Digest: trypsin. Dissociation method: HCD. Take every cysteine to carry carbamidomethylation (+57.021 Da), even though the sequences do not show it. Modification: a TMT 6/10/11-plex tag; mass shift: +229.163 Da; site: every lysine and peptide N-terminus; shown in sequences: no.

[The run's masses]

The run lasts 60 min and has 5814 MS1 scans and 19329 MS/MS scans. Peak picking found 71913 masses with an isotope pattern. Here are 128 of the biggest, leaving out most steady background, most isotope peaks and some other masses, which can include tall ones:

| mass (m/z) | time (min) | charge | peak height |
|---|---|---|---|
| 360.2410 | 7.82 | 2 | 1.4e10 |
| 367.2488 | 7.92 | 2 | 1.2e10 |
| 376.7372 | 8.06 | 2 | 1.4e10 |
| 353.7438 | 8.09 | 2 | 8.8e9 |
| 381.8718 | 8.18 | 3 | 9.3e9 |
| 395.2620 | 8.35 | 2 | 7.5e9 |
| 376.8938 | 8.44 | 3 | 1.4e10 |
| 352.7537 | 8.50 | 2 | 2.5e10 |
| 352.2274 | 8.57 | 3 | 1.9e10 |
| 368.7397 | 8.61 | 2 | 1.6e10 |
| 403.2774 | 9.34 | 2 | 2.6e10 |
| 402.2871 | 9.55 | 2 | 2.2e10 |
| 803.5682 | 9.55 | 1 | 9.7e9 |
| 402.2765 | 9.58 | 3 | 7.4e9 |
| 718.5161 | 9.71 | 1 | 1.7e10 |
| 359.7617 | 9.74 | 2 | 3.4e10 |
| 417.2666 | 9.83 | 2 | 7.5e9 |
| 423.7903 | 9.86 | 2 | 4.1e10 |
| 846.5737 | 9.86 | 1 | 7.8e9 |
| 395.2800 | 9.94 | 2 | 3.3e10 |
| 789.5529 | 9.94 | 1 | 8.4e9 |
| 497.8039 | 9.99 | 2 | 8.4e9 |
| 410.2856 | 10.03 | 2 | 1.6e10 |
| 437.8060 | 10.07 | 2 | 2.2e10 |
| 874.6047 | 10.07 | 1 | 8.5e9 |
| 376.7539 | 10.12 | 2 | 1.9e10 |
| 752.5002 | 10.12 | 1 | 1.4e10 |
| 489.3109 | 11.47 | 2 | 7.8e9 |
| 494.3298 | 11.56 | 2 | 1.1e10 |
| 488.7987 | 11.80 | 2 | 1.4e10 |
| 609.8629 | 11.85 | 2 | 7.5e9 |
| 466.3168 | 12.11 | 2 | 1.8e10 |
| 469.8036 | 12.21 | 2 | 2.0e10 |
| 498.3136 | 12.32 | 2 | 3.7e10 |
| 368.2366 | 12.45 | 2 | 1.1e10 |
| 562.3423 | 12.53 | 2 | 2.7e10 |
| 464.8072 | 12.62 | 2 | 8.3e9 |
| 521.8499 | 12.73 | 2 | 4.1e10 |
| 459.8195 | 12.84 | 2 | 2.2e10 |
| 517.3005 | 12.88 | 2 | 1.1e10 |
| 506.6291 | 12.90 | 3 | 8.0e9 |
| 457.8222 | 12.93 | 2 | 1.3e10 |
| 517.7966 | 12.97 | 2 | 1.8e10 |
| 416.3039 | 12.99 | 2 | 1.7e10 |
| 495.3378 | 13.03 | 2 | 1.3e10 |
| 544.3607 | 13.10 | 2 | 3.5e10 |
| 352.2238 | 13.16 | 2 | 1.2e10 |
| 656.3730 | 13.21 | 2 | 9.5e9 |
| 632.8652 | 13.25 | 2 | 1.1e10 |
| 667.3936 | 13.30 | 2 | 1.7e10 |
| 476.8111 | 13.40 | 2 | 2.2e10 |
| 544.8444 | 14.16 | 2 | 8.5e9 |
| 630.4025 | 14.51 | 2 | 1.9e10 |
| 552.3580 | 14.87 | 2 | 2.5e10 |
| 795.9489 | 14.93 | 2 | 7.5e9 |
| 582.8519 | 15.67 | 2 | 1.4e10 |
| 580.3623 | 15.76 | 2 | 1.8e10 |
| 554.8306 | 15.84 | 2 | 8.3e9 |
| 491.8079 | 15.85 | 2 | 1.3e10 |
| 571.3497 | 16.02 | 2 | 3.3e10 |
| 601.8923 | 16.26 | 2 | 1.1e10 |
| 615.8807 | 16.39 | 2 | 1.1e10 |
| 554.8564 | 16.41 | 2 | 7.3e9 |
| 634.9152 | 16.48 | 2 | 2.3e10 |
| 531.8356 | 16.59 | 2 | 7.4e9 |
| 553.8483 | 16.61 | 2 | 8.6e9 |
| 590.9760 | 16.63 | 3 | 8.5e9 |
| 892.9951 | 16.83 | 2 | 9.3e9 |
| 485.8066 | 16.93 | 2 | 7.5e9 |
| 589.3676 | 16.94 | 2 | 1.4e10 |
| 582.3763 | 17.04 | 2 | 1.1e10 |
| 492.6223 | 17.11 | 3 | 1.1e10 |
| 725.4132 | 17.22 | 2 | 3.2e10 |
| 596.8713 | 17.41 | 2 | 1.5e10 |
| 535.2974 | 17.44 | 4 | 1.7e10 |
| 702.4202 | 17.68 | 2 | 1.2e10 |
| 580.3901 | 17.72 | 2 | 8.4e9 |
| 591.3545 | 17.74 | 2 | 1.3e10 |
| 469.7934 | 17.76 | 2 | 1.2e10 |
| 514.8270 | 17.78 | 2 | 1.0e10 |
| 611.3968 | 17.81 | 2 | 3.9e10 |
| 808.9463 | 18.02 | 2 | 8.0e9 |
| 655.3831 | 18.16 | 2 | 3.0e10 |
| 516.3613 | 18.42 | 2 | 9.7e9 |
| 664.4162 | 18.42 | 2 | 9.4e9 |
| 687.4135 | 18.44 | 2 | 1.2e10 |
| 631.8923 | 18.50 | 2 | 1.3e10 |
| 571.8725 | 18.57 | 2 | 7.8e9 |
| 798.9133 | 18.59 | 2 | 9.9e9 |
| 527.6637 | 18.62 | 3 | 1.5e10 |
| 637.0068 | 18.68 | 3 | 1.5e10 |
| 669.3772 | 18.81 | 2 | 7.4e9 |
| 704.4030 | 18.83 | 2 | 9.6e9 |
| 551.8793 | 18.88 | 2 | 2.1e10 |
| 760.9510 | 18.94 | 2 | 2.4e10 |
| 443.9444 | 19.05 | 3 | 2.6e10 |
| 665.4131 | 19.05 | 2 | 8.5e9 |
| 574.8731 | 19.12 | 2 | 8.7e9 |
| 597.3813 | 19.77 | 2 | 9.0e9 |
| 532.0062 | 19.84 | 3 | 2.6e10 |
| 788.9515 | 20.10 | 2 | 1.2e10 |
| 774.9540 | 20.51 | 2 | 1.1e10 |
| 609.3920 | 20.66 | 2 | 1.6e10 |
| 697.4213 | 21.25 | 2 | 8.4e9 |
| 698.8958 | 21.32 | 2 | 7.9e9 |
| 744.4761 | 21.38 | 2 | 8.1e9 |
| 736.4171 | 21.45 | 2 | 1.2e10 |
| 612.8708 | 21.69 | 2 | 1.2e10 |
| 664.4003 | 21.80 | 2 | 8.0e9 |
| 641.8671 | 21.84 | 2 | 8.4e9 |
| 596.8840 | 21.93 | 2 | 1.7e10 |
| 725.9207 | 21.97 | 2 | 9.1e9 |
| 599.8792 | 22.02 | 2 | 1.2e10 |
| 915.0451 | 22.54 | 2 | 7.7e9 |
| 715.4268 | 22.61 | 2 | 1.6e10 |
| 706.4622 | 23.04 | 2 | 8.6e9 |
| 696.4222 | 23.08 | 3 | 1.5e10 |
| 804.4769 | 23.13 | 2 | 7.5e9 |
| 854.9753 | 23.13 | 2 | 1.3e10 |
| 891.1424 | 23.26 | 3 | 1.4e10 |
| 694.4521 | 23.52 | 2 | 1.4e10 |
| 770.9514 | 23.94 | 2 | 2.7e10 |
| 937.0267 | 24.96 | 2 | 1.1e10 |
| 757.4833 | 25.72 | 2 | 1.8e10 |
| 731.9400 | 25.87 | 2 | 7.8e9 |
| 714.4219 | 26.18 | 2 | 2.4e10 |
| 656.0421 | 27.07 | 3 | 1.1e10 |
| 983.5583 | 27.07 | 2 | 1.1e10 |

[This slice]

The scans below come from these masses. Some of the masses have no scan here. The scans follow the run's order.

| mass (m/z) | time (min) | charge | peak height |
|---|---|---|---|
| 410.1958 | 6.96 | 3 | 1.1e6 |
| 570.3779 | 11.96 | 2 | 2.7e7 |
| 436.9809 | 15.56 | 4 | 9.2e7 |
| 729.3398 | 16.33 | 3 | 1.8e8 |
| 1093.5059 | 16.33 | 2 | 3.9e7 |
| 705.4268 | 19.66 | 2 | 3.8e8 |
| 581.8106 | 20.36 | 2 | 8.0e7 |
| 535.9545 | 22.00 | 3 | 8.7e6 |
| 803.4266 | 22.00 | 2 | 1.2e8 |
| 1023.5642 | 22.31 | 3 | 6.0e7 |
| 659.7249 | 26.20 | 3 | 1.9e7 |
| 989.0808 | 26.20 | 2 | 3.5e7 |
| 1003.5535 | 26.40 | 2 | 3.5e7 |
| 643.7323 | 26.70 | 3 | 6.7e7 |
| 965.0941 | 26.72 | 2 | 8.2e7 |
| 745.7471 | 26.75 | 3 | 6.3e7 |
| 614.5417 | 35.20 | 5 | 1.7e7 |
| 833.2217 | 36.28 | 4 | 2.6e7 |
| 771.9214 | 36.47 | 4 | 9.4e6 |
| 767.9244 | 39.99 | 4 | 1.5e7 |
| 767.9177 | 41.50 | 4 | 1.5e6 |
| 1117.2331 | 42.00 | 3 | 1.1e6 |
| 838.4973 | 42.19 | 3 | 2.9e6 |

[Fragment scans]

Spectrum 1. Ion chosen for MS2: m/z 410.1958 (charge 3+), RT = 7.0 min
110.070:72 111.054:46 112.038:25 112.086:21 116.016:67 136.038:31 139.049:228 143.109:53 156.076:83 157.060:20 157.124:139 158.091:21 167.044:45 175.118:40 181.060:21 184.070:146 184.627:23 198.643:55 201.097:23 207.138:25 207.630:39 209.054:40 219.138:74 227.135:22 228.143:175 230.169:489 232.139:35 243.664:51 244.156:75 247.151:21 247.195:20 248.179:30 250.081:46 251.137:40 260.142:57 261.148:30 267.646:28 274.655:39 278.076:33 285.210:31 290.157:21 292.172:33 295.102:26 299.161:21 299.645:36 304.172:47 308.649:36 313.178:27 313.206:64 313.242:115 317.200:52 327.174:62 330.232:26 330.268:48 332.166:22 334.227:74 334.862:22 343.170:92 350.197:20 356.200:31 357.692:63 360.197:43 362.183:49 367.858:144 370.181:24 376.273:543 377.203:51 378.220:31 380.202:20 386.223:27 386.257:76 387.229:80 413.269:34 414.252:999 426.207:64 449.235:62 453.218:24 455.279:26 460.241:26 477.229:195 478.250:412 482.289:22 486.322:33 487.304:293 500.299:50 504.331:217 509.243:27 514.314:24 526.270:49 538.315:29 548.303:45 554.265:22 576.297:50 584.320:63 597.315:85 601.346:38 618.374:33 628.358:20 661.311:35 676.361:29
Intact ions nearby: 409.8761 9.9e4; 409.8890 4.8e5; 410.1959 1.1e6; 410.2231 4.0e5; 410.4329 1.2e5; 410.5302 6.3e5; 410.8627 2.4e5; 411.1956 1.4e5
Identified fragments: no assignments
Candidate sequences: no peptide assigned

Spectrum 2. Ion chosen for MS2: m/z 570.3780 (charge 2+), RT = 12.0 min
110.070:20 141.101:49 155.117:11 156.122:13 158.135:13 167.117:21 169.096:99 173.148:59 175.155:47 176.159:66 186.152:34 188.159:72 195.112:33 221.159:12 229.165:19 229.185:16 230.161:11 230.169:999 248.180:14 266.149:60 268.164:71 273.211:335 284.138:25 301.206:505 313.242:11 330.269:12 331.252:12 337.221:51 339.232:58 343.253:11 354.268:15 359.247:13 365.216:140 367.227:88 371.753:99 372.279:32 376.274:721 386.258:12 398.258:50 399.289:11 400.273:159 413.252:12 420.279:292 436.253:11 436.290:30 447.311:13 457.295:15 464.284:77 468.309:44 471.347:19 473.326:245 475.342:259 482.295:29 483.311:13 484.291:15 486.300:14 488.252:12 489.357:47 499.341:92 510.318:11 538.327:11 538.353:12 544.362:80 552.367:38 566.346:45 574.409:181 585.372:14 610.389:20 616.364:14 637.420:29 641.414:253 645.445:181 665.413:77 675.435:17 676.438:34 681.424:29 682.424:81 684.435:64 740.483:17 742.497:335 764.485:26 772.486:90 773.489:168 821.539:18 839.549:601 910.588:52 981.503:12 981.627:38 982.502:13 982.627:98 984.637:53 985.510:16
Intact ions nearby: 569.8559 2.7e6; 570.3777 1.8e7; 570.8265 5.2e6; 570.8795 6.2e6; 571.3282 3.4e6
Identified fragments:
141.10	internal-PA-CO
167.12	internal-PP-CO
169.10	internal-PA
195.11	internal-PP
230.17	cleaved tag
266.15	internal-PPA
268.16	internal-PAV
273.21	a1
301.21	b1
359.25	y1-NH3
365.22	internal-PPAV
371.75	y5++
376.27	y1
398.26	b2
420.28	y6++
464.28	internal-PPAVV
475.34	y2
538.35	a4
566.35	b4
574.41	y3
637.42	a5
645.45	y4
665.41	b5
742.50	y5
764.49	b6
839.55	y6
Candidate sequences: {"APPAVVK": "95%"}

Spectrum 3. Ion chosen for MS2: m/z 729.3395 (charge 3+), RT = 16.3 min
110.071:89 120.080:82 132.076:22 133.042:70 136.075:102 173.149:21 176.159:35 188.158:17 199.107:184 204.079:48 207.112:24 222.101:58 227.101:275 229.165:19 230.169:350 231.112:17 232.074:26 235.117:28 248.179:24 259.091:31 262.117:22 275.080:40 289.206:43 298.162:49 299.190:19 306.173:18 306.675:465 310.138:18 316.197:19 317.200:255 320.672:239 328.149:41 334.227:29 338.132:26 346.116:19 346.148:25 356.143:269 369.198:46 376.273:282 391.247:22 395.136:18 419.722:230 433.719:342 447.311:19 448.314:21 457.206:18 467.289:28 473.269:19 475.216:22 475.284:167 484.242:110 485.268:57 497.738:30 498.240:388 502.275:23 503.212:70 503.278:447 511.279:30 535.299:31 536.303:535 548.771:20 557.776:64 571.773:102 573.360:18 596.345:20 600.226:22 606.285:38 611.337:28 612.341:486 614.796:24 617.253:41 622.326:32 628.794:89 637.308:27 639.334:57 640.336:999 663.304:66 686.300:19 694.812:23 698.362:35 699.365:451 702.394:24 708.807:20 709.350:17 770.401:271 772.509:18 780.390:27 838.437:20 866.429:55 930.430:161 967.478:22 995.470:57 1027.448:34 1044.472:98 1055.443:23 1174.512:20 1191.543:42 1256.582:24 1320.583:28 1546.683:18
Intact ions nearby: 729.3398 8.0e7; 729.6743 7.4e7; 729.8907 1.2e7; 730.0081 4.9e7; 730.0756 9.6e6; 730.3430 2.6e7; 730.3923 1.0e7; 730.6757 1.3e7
Identified fragments:
110.07	immonium H
120.08	immonium F
133.04	immonium C(cam)
136.08	immonium Y
199.11	internal-PE-CO
204.08	internal-CA-CO
227.10	internal-PE
230.17	cleaved tag
232.07	internal-CA
235.12	internal-HP
259.09	internal-EE
262.12	internal-FN
275.08	internal-NC
289.21	a1
317.20	b1
320.67	b3++
338.13	internal-PEE-H2O
346.12	internal-NCA
356.14	internal-PEE
369.20	b4++
376.27	y1
395.14	internal-CAY
433.72	b5++
457.21	y5-NH3++
475.28	a2
485.27	b2-H2O
498.24	b6++
503.21	internal-PEEF
503.28	b2
536.30	y2
571.77	b7++
612.34	a3
617.25	internal-PEEFN
622.33	b3-H2O
628.79	b8++
640.34	b3
699.37	y3
708.81	b9++
770.40	y4
838.44	a5
866.43	b5
930.43	y5
967.48	a6
995.47	b6
1027.45	y6-NH3
1044.47	y6
1174.51	y7-NH3
1191.54	y7
1256.58	b8
1320.58	y8
1546.68	y10
Candidate sequences: {"SWHPEEFNCAYCK": "99%"}

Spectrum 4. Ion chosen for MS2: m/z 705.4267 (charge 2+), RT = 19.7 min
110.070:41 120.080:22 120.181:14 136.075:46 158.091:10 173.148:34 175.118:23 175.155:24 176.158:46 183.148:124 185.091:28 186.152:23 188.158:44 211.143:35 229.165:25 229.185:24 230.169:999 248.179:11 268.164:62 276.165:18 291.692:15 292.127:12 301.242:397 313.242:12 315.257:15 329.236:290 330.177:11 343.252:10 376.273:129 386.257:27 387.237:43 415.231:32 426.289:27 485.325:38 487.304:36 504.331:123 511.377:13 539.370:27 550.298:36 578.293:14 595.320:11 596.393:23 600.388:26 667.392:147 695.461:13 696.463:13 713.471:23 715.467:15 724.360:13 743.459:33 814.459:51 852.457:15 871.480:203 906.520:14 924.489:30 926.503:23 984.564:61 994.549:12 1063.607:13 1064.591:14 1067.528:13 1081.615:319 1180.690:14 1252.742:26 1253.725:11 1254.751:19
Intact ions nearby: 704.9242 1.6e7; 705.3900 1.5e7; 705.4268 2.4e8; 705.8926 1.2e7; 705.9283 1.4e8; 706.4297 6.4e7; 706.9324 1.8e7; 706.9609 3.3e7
Identified fragments:
120.08	immonium F
136.08	immonium Y
183.15	internal-PI-CO
211.14	internal-PI
230.17	cleaved tag
268.16	internal-PIG
292.13	internal-YQ
301.24	a1
329.24	b1
376.27	y1
415.23	internal-PIGF
426.29	b2
487.30	y2-NH3
504.33	y2
511.38	a3
539.37	b3
578.29	internal-PIGFY
596.39	b4
667.39	y3
715.47	a5
743.46	b5
814.46	y4
871.48	y5
906.52	b6
984.56	y6
1064.59	y7-NH3
1081.62	y7
Candidate sequences: {"VPIGFYQK": "99%"}

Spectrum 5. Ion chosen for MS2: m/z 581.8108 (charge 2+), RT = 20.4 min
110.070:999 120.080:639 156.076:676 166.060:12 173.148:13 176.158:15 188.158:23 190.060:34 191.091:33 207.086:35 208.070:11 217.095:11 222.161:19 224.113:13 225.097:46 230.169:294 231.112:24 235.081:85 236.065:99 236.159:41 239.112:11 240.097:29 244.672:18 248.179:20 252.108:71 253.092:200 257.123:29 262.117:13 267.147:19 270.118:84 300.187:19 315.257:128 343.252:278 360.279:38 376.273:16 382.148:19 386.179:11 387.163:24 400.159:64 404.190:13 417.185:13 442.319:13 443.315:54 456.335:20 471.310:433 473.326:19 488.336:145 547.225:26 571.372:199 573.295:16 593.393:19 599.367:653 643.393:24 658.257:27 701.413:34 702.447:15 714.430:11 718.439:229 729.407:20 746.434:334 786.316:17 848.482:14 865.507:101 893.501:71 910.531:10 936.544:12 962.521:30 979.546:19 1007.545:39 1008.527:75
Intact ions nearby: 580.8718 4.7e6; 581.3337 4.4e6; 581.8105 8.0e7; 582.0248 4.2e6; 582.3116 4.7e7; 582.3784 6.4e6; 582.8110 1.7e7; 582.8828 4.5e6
Identified fragments:
110.07	immonium H
120.08	immonium F
156.08	y1
230.17	cleaved tag
252.11	y2-H2O
253.09	y2-NH3
257.12	internal-QQ
262.12	internal-FN
270.12	y2
315.26	a1
343.25	b1
400.16	y3-NH3
404.19	internal-QQF
417.19	y3
443.32	a2
471.31	b2
547.23	y4-NH3
571.37	a3
573.30	p-NH3++
599.37	b3
718.44	a4
729.41	b4-NH3
746.43	b4
865.51	a5
893.50	b5
979.55	a6
1007.55	b6
Candidate sequences: {"LQQFFNH": "98%"}

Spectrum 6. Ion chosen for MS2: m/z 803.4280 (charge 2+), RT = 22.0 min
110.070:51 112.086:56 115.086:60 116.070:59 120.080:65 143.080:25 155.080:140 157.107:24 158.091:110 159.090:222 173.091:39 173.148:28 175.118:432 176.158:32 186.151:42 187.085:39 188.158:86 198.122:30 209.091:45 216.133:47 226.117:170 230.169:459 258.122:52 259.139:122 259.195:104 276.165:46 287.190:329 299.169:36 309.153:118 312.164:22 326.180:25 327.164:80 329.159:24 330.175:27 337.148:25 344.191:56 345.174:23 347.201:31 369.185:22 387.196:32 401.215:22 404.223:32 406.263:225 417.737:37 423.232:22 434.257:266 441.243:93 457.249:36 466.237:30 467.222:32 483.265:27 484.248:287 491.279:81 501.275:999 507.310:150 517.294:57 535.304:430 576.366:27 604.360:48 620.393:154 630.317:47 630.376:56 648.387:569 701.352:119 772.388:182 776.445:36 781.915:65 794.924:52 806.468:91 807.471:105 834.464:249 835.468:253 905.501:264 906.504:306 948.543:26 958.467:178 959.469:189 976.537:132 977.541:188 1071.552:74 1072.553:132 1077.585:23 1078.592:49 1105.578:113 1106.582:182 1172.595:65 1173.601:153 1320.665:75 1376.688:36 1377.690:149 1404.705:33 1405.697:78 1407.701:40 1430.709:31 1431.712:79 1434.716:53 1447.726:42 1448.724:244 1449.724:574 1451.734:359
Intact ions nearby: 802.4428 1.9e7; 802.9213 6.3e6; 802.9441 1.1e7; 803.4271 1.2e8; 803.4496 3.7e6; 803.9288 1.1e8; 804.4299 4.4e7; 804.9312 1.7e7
Identified fragments:
112.09	immonium R-NH3
115.09	internal-AA-CO
120.08	immonium F
143.08	internal-AA
155.08	internal-PG
157.11	y1-H2O
158.09	y1-NH3
159.09	immonium W
173.09	internal-AT
175.12	y1
226.12	internal-PGA
230.17	cleaved tag
258.12	internal-WA
259.14	y2-NH3
259.20	a1
276.17	y2
287.19	b1
327.16	internal-PGAT
329.16	internal-WAA
330.18	y3-NH3
347.20	y3
387.20	y4-NH3
401.22	internal-TLW
404.22	y4
406.26	a2
434.26	b2
483.27	y5-H2O
484.25	y5-NH3
501.28	y5
507.31	a3
517.29	b3-H2O
535.30	b3
620.39	a4
630.32	y6
630.38	b4-H2O
648.39	b4
701.35	y7
772.39	y8
806.47	a5
834.46	b5
835.47	b5 M+1
905.50	b6
948.54	a7
958.47	y9
959.47	y9 M+1
976.54	b7
1071.55	y10
1077.59	a8
1105.58	b8
1172.60	y11
Candidate sequences: {"GFTLWAAEPGATR": "99%"}

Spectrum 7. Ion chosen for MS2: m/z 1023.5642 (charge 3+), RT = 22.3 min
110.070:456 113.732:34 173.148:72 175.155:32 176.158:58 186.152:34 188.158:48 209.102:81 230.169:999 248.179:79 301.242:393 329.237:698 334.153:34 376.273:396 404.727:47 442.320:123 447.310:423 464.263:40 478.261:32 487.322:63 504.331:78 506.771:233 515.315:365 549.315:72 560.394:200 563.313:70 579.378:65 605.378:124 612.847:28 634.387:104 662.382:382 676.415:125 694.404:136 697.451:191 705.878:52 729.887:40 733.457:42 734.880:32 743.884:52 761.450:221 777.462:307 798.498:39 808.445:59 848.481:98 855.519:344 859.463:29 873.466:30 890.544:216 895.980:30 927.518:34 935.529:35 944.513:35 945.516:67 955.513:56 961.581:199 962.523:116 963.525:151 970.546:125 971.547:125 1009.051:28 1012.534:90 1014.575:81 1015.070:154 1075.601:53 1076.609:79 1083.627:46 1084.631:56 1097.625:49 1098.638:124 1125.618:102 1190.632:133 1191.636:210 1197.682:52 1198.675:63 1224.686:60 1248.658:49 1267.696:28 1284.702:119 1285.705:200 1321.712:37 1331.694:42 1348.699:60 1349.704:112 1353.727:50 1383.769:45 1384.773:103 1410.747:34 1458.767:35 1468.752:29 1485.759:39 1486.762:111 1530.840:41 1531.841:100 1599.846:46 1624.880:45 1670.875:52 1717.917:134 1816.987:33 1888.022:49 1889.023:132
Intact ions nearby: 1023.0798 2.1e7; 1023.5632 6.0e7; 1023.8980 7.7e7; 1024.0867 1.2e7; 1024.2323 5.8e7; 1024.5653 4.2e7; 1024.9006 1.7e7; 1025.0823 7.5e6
Identified fragments:
110.07	immonium H
230.17	cleaved tag
301.24	a1
329.24	b1
376.27	y1
442.32	b2
504.33	y2
579.38	b3
605.38	y3
676.42	y4
777.46	y5
890.54	y6
961.58	y7
1098.64	y8
1530.84	y12
1531.84	y12 M+1
Candidate sequences: {"VIHENFGIVEGLMTTVHAITATQK with an M+1 precursor": "90%", "VIHENFGVIEGLMTTVHAITATQK with an M+1 precursor": "5%"}
Two adjacent residues could be the other way round.

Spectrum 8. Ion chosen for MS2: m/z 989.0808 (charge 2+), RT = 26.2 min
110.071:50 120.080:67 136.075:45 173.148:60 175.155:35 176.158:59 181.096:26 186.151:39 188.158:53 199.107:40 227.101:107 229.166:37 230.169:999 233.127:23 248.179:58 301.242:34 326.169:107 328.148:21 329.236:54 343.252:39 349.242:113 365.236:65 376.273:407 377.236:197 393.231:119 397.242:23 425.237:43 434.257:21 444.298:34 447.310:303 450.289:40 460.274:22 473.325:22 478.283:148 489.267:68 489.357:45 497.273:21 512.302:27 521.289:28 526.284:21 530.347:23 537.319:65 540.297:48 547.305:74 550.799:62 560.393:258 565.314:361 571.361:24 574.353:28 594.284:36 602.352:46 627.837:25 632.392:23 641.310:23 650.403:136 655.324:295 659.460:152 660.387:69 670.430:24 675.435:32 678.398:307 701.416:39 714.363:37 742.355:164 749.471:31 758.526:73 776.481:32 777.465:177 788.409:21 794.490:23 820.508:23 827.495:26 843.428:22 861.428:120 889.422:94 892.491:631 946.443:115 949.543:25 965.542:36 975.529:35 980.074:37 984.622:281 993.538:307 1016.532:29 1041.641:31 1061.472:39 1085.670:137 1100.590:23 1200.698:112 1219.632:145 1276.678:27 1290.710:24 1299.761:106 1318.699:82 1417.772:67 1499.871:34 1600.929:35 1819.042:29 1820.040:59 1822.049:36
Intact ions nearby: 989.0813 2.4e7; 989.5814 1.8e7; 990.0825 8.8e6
Identified fragments:
120.08	immonium F
181.10	internal-TP-H2O
199.11	internal-TP
227.10	internal-PE
230.17	cleaved tag
326.17	internal-PEV
328.15	internal-TPE
349.24	a1
376.27	y1
377.24	b1
425.24	internal-PEVV
447.31	y2
450.29	a2
460.27	b2-H2O
478.28	b2
537.32	a3
547.31	b3-H2O
560.39	y3
565.31	b3
650.40	a4
659.46	y4
660.39	b4-H2O
678.40	b4
749.47	a5
758.53	y5
777.47	b5
892.49	b6
965.54	a7
975.53	b7-H2O
980.07	p-H2O++
984.62	y7
993.54	b7
1085.67	y8
1200.70	y9
1219.63	b9
1290.71	a10
1299.76	y10
1318.70	b10
1417.77	b11
1499.87	y12
1600.93	y13
Candidate sequences: {"FTSIVDTPEVVLAK": "99%"}

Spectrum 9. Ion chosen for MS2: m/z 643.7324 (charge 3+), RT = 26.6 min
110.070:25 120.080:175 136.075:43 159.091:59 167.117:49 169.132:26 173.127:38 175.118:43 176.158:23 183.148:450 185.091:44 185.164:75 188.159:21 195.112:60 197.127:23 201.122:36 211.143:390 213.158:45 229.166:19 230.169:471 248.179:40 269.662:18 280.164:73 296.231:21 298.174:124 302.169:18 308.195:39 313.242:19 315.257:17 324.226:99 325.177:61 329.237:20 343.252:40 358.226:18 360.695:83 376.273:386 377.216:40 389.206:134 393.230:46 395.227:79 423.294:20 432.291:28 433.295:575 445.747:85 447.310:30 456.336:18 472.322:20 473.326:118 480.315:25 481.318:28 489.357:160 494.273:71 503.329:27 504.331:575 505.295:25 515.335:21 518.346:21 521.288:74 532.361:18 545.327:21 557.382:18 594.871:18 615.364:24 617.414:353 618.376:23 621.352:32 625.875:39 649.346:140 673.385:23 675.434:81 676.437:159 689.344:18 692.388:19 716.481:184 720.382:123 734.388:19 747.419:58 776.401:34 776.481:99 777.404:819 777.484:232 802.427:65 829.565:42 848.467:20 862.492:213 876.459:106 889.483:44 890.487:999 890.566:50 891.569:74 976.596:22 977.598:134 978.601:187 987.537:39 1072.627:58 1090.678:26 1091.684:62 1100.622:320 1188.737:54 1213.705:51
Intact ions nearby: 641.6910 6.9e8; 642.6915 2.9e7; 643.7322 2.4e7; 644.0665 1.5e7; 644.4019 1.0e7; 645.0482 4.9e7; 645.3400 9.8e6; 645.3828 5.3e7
Identified fragments:
136.08	immonium Y
183.15	internal-LP-CO
185.16	internal-IV-CO
211.14	internal-LP
213.16	internal-IV
230.17	cleaved tag
324.23	internal-LPL
376.27	y1
393.23	b1
423.29	internal-PLIV
433.30	y2
504.33	y3
521.29	b2
617.41	y4
621.35	a3
649.35	b3
692.39	a4
716.48	y5
720.38	b4
777.40	b5
829.57	y6
862.49	a6
890.49	b6
987.54	b7
1072.63	a8
1100.62	b8
1213.71	b9
Candidate sequences: {"YQQAGLPLIVLAGK": "99%"}

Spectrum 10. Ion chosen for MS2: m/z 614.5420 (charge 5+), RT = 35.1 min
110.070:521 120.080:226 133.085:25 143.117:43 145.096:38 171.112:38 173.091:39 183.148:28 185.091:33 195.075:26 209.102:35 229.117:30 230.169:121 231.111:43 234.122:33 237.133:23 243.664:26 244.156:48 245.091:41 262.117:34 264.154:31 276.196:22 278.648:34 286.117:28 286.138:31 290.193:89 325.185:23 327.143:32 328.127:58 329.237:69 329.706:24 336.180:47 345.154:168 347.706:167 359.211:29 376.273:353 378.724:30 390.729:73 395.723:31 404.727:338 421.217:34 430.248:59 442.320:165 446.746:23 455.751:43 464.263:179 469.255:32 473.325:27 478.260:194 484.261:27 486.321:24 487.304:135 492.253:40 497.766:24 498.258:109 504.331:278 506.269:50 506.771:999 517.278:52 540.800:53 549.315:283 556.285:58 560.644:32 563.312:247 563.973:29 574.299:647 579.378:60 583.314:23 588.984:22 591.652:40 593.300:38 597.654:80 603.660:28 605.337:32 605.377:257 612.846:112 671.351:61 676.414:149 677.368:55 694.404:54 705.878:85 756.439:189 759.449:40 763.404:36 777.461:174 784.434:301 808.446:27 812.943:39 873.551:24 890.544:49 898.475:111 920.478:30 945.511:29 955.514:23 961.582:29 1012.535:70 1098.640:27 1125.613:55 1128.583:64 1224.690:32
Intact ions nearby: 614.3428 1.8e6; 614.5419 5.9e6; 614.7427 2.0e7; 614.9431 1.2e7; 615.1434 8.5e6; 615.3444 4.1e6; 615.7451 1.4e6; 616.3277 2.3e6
Identified fragments:
110.07	immonium H
120.08	immonium F
230.17	cleaved tag
244.16	y2-NH3++
286.14	internal-VEG
290.19	b3++
329.24	b1
329.71	y4-H2O++
376.27	y1
442.32	b2
486.32	y2-H2O
487.30	y2-NH3
504.33	y2
579.38	b3
605.38	y3
676.41	y4
759.45	y5-H2O
777.46	y5
890.54	y6
961.58	y7
1098.64	y8
Candidate sequences: {"VIHENFGIVEGLMTTVHAITATQK with an M+1 precursor": "85%"}

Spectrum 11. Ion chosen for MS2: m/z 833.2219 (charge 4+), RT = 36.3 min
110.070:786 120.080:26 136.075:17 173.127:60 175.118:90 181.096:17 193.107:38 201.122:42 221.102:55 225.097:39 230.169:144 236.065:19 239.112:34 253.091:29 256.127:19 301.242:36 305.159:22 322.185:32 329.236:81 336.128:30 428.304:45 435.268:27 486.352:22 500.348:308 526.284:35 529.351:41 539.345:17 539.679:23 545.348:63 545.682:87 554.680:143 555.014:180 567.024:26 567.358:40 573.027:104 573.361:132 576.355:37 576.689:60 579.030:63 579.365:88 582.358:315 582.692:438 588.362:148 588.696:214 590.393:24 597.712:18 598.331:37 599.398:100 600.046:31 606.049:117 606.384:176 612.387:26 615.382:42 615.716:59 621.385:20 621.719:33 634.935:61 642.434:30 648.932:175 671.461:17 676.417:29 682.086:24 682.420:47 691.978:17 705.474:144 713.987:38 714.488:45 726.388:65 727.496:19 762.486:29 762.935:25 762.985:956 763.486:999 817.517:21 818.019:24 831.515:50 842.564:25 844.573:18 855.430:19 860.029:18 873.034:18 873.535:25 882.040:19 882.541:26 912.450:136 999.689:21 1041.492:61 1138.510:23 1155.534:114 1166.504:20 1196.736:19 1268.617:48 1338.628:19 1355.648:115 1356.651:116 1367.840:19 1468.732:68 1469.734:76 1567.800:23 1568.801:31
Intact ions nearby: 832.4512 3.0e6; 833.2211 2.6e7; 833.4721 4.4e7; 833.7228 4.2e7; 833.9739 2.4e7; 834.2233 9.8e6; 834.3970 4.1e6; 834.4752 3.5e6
Identified fragments:
110.07	immonium H
120.08	immonium F
136.08	immonium Y
173.13	internal-VT-CO
175.12	y1
201.12	internal-VT
221.10	internal-HT-H2O
225.10	internal-DH-CO
230.17	cleaved tag
239.11	internal-HT
253.09	internal-DH
301.24	a1
305.16	y2-NH3
322.19	y2
329.24	b1
428.30	b2
435.27	y3
500.35	b5++
526.28	internal-PTVLD
529.35	b3
554.68	b11+++
555.01	b11+++ M+1
588.36	b12+++
588.70	b12+++ M+1
590.39	b7-H2O++
598.33	y4
599.40	b7++
621.39	b13+++
621.72	b13+++ M+1
642.43	b4
648.93	b8++
671.46	internal-VTLK
705.47	b9++
726.39	y5
762.99	b10++
763.49	b10++ M+1
831.52	b11++
855.43	y6
873.03	b12-H2O++
873.54	b12-H2O++ M+1
882.04	b12++
882.54	b12++ M+1
912.45	y7
999.69	b5
1041.49	y8
1138.51	y9-NH3
1155.53	y9
1268.62	y10
1338.63	y11-NH3
1355.65	y11
1356.65	y11 M+1
1468.73	y12
1469.73	y12 M+1
1567.80	y13
1568.80	y13 M+1
Candidate sequences: {"VVTLKPTVLDHTVISLNEGEQYLFR": "99%"}

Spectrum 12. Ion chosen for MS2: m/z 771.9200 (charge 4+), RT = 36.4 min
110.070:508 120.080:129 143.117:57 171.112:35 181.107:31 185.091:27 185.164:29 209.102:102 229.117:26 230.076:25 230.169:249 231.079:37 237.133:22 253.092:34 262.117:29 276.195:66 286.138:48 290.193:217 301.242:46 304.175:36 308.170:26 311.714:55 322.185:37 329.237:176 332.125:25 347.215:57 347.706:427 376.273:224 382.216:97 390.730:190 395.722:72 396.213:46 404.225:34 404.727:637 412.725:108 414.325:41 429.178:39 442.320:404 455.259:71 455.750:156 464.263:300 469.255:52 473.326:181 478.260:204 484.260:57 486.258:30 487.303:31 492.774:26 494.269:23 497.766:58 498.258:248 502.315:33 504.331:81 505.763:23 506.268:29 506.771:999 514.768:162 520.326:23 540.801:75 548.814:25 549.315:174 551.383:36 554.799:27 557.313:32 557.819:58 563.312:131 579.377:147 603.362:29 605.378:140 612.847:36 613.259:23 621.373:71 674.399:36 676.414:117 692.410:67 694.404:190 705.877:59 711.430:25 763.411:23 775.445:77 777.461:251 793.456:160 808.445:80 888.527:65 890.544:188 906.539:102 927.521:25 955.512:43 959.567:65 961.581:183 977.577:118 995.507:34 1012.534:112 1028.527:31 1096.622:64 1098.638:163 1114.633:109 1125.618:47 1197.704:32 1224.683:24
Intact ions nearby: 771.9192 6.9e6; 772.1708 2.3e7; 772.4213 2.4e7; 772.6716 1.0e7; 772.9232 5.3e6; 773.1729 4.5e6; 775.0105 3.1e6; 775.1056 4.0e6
Identified fragments:
110.07	immonium H
120.08	immonium F
143.12	internal-GI-CO
171.11	internal-GI
229.12	internal-VE
230.08	internal-DN
230.17	cleaved tag
237.13	internal-VH
253.09	internal-HD
262.12	internal-NF
286.14	internal-VEG
290.19	b3++
301.24	a1
329.24	b1
347.71	b4++
376.27	y1
395.72	b5-H2O++
396.21	b5-NH3++
404.73	b5++
414.33	a2
442.32	b2
469.26	b6-H2O++
478.26	b6++
487.30	y2-NH3
497.77	b7-H2O++
498.26	b7-NH3++
504.33	y2
506.77	b7++
551.38	a3
554.80	b8-NH3++
563.31	b8++
579.38	b3
605.38	y3
612.85	b9++
676.41	y4
694.40	b4
705.88	b11++
777.46	y5
808.45	b5
890.54	y6
927.52	a6
955.51	b6
995.51	b7-NH3
1012.53	b7
1125.62	b8
1224.68	b9
Candidate sequences: {"VIHDNFGIVEGLMTTVHTITATQK with an M+1 precursor": "90%"}

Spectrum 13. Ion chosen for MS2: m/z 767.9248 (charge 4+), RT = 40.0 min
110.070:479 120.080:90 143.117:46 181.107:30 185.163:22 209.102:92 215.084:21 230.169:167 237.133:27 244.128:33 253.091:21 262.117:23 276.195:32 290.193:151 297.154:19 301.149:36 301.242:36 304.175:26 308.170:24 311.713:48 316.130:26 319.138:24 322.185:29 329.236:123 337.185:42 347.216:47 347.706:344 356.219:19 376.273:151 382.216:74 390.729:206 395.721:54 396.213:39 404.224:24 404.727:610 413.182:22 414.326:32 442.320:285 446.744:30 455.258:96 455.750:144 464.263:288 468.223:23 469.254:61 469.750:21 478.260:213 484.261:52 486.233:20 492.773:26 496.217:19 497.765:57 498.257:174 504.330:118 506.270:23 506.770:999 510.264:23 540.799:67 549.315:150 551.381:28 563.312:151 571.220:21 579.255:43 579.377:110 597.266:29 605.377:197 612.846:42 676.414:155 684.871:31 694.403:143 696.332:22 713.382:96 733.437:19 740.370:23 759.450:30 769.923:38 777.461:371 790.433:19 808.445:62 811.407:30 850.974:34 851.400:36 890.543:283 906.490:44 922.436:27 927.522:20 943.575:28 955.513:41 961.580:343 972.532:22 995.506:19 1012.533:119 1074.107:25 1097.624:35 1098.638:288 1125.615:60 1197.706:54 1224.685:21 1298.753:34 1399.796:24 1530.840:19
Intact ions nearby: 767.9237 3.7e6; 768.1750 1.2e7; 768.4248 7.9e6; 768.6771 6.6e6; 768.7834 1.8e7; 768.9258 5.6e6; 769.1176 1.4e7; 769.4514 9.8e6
Identified fragments:
110.07	immonium H
120.08	immonium F
230.17	cleaved tag
290.19	b3++
301.15	internal-ATQ
301.24	a1
308.17	internal-VHA
322.19	internal-HAI
329.24	b1
376.27	y1
414.33	a2
442.32	b2
504.33	y2
551.38	a3
579.38	b3
605.38	y3
676.41	y4
684.87	b10++
713.38	b11++
759.45	y5-H2O
769.92	b12++
777.46	y5
850.97	y14++
890.54	y6
906.49	y15-H2O++
943.58	y7-H2O
961.58	y7
1098.64	y8
1197.71	y9
1298.75	y10
1399.80	y11
1530.84	y12
Candidate sequences: {"VIHEN(deam)FGIVEGLMTTVHAITATQK": "75%", "VIHENFGIVEGLMTTVHAITATQK with an M+1 precursor": "5%", "VIHN(deam)EFGIVEGLMTTVHAITATQK": "5%"}

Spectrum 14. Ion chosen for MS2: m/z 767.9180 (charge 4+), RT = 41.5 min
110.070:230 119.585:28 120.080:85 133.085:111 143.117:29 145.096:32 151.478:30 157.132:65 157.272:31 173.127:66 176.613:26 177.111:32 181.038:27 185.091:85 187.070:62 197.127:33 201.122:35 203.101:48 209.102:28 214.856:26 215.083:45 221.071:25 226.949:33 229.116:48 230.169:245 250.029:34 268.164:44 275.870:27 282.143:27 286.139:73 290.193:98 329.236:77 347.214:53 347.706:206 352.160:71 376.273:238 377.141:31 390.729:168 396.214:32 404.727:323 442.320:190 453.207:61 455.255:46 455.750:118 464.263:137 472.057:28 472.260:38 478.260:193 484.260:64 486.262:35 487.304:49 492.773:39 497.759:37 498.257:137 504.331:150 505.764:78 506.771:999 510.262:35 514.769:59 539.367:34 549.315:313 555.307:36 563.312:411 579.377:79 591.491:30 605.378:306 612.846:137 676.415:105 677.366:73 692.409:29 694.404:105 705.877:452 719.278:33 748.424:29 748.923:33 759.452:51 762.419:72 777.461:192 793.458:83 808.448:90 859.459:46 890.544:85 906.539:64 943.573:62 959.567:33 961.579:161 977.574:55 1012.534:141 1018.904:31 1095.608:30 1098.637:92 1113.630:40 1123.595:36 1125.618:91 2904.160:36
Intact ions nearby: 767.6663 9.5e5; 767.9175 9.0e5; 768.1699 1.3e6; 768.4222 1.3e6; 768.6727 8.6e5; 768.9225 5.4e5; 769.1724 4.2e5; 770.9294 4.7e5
Identified fragments:
110.07	immonium H
120.08	immonium F
230.17	cleaved tag
286.14	internal-VEG
290.19	b3++
329.24	b1
376.27	y1
442.32	b2
487.30	y2-NH3
504.33	y2
579.38	b3
605.38	y3
676.42	y4
759.45	y5-H2O
777.46	y5
890.54	y6
943.57	y7-H2O
961.58	y7
1098.64	y8
1123.60	b8-NH3
Candidate sequences: {"VIHEN(deam)FGIVEGLMTTVHAITATQK": "85%"}

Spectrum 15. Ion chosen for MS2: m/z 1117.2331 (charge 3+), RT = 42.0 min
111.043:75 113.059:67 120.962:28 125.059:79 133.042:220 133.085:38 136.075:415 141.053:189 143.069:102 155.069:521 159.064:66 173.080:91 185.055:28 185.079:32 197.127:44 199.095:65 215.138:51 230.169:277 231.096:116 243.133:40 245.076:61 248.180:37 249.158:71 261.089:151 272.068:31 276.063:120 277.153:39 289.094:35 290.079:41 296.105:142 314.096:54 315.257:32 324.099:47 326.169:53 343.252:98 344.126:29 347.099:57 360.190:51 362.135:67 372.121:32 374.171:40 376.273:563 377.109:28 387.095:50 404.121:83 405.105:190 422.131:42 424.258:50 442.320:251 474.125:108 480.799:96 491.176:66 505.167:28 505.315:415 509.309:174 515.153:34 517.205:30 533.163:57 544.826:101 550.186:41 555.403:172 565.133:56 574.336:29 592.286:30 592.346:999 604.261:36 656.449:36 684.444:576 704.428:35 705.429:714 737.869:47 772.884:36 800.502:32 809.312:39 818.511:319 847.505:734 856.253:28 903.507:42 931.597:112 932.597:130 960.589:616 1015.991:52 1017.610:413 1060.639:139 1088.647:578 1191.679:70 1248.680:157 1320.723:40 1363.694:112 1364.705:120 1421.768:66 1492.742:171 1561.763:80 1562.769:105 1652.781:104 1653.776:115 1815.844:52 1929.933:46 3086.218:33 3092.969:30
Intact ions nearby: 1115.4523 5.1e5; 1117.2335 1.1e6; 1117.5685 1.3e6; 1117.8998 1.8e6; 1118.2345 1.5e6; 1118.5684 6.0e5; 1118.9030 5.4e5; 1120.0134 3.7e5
Identified fragments:
133.04	immonium C(cam)
136.08	immonium Y
197.13	internal-IT-H2O
215.14	internal-IT
230.17	cleaved tag
231.10	internal-TE
243.13	internal-LE
245.08	internal-DE
249.16	internal-YL-CO
261.09	internal-EM
272.07	internal-EC-H2O
276.06	internal-CD
277.15	internal-YL
289.09	internal-GAC
290.08	internal-EC
296.11	internal-CY-CO
315.26	a1
324.10	internal-CY
343.25	b1
344.13	internal-TEM-H2O
347.10	internal-ACD
362.14	internal-TEM
374.17	internal-MEL
376.27	y1
387.10	internal-CDE-H2O
404.12	internal-GACD
405.11	internal-CDE
442.32	b2
491.18	internal-TEME
505.32	y2
555.40	b3
565.13	internal-CDEC
574.34	y3-H2O
592.35	y3
656.45	a4
684.44	b4
705.43	y4
800.50	y5-H2O
818.51	y5
847.51	b5
931.60	y6
932.60	a6
960.59	b6
1017.61	b7
1060.64	y7
1088.65	b8
1191.68	y8
1248.68	b9
1320.72	y9
1363.69	b10
1364.71	b10 M+1
1421.77	y10
1492.74	b11
1652.78	b12
1653.78	b12 M+1
1815.84	b13
Candidate sequences: {"LVLEYLGACDECYITEMELLLSEK": "99%"}

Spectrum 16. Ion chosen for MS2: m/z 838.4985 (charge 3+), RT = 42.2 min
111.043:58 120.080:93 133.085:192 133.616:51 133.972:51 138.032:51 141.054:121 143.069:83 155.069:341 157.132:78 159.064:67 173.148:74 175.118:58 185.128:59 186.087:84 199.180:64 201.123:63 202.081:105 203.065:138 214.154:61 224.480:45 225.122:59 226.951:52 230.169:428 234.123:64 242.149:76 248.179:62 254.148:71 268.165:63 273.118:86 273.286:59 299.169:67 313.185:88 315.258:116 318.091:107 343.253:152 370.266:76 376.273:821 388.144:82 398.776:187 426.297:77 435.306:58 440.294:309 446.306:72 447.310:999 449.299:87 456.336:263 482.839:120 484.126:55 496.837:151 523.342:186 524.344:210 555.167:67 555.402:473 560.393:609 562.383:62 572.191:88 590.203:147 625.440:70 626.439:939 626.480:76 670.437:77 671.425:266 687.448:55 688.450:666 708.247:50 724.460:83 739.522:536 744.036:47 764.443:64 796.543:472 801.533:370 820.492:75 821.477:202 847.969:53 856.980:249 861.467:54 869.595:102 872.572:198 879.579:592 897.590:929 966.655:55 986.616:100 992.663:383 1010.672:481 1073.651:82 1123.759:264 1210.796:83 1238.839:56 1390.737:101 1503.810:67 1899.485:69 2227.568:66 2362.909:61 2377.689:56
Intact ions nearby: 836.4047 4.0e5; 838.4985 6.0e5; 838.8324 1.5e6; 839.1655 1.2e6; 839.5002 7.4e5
Identified fragments:
157.13	internal-AL-CO
185.13	internal-AL
186.09	internal-NA
201.12	internal-IS
202.08	internal-SN
203.07	internal-SD
214.15	internal-IQ-CO
230.17	cleaved tag
242.15	internal-IQ
273.12	internal-SNA
299.17	internal-NAI
313.19	internal-AIQ
315.26	a1
318.09	internal-SDD
343.25	b1
376.27	y1
388.14	internal-DSNA
447.31	y2
456.34	b2
555.40	b3
560.39	y3
626.44	b4
670.44	y4-H2O
671.43	y4-NH3
688.45	y4
739.52	b5
796.54	b6
801.53	y5
869.60	a7
872.57	y6
879.58	b7-H2O
897.59	b7
986.62	y7
992.66	b8-H2O
1010.67	b8
1073.65	y8
1123.76	b9
1210.80	b10
1390.74	y11
1503.81	y12
Candidate sequences: {"LLVALGTLISDDSNAIQLAK": "99%"}

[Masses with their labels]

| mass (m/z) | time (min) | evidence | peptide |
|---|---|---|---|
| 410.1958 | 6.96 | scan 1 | unknown |
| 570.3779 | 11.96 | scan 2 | APPAVVK |
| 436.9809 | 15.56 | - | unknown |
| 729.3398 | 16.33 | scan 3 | SWHPEEFNCAYCK |
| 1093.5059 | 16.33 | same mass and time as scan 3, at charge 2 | SWHPEEFNCAYCK |
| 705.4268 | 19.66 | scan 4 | VPIGFYQK |
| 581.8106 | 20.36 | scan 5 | LQQFFNH |
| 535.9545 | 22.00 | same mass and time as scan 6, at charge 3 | GFTLWAAEPGATR |
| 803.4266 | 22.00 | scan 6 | GFTLWAAEPGATR |
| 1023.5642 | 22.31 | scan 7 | VIHENFGIVEGLMTTVHAITATQK with an M+1 precursor |
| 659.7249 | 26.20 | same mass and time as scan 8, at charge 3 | FTSIVDTPEVVLAK |
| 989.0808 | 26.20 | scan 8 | FTSIVDTPEVVLAK |
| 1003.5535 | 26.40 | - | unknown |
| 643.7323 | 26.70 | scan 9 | YQQAGLPLIVLAGK |
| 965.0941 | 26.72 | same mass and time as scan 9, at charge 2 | YQQAGLPLIVLAGK |
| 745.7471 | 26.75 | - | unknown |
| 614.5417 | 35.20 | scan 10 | VIHENFGIVEGLMTTVHAITATQK with an M+1 precursor |
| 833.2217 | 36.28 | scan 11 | VVTLKPTVLDHTVISLNEGEQYLFR |
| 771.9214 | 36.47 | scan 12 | VIHDNFGIVEGLMTTVHTITATQK with an M+1 precursor |
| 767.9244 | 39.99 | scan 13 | VIHEN(deam)FGIVEGLMTTVHAITATQK (uncertain) |
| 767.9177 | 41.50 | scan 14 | VIHEN(deam)FGIVEGLMTTVHAITATQK |
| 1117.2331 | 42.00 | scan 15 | LVLEYLGACDECYITEMELLLSEK |
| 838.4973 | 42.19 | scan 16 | LLVALGTLISDDSNAIQLAK |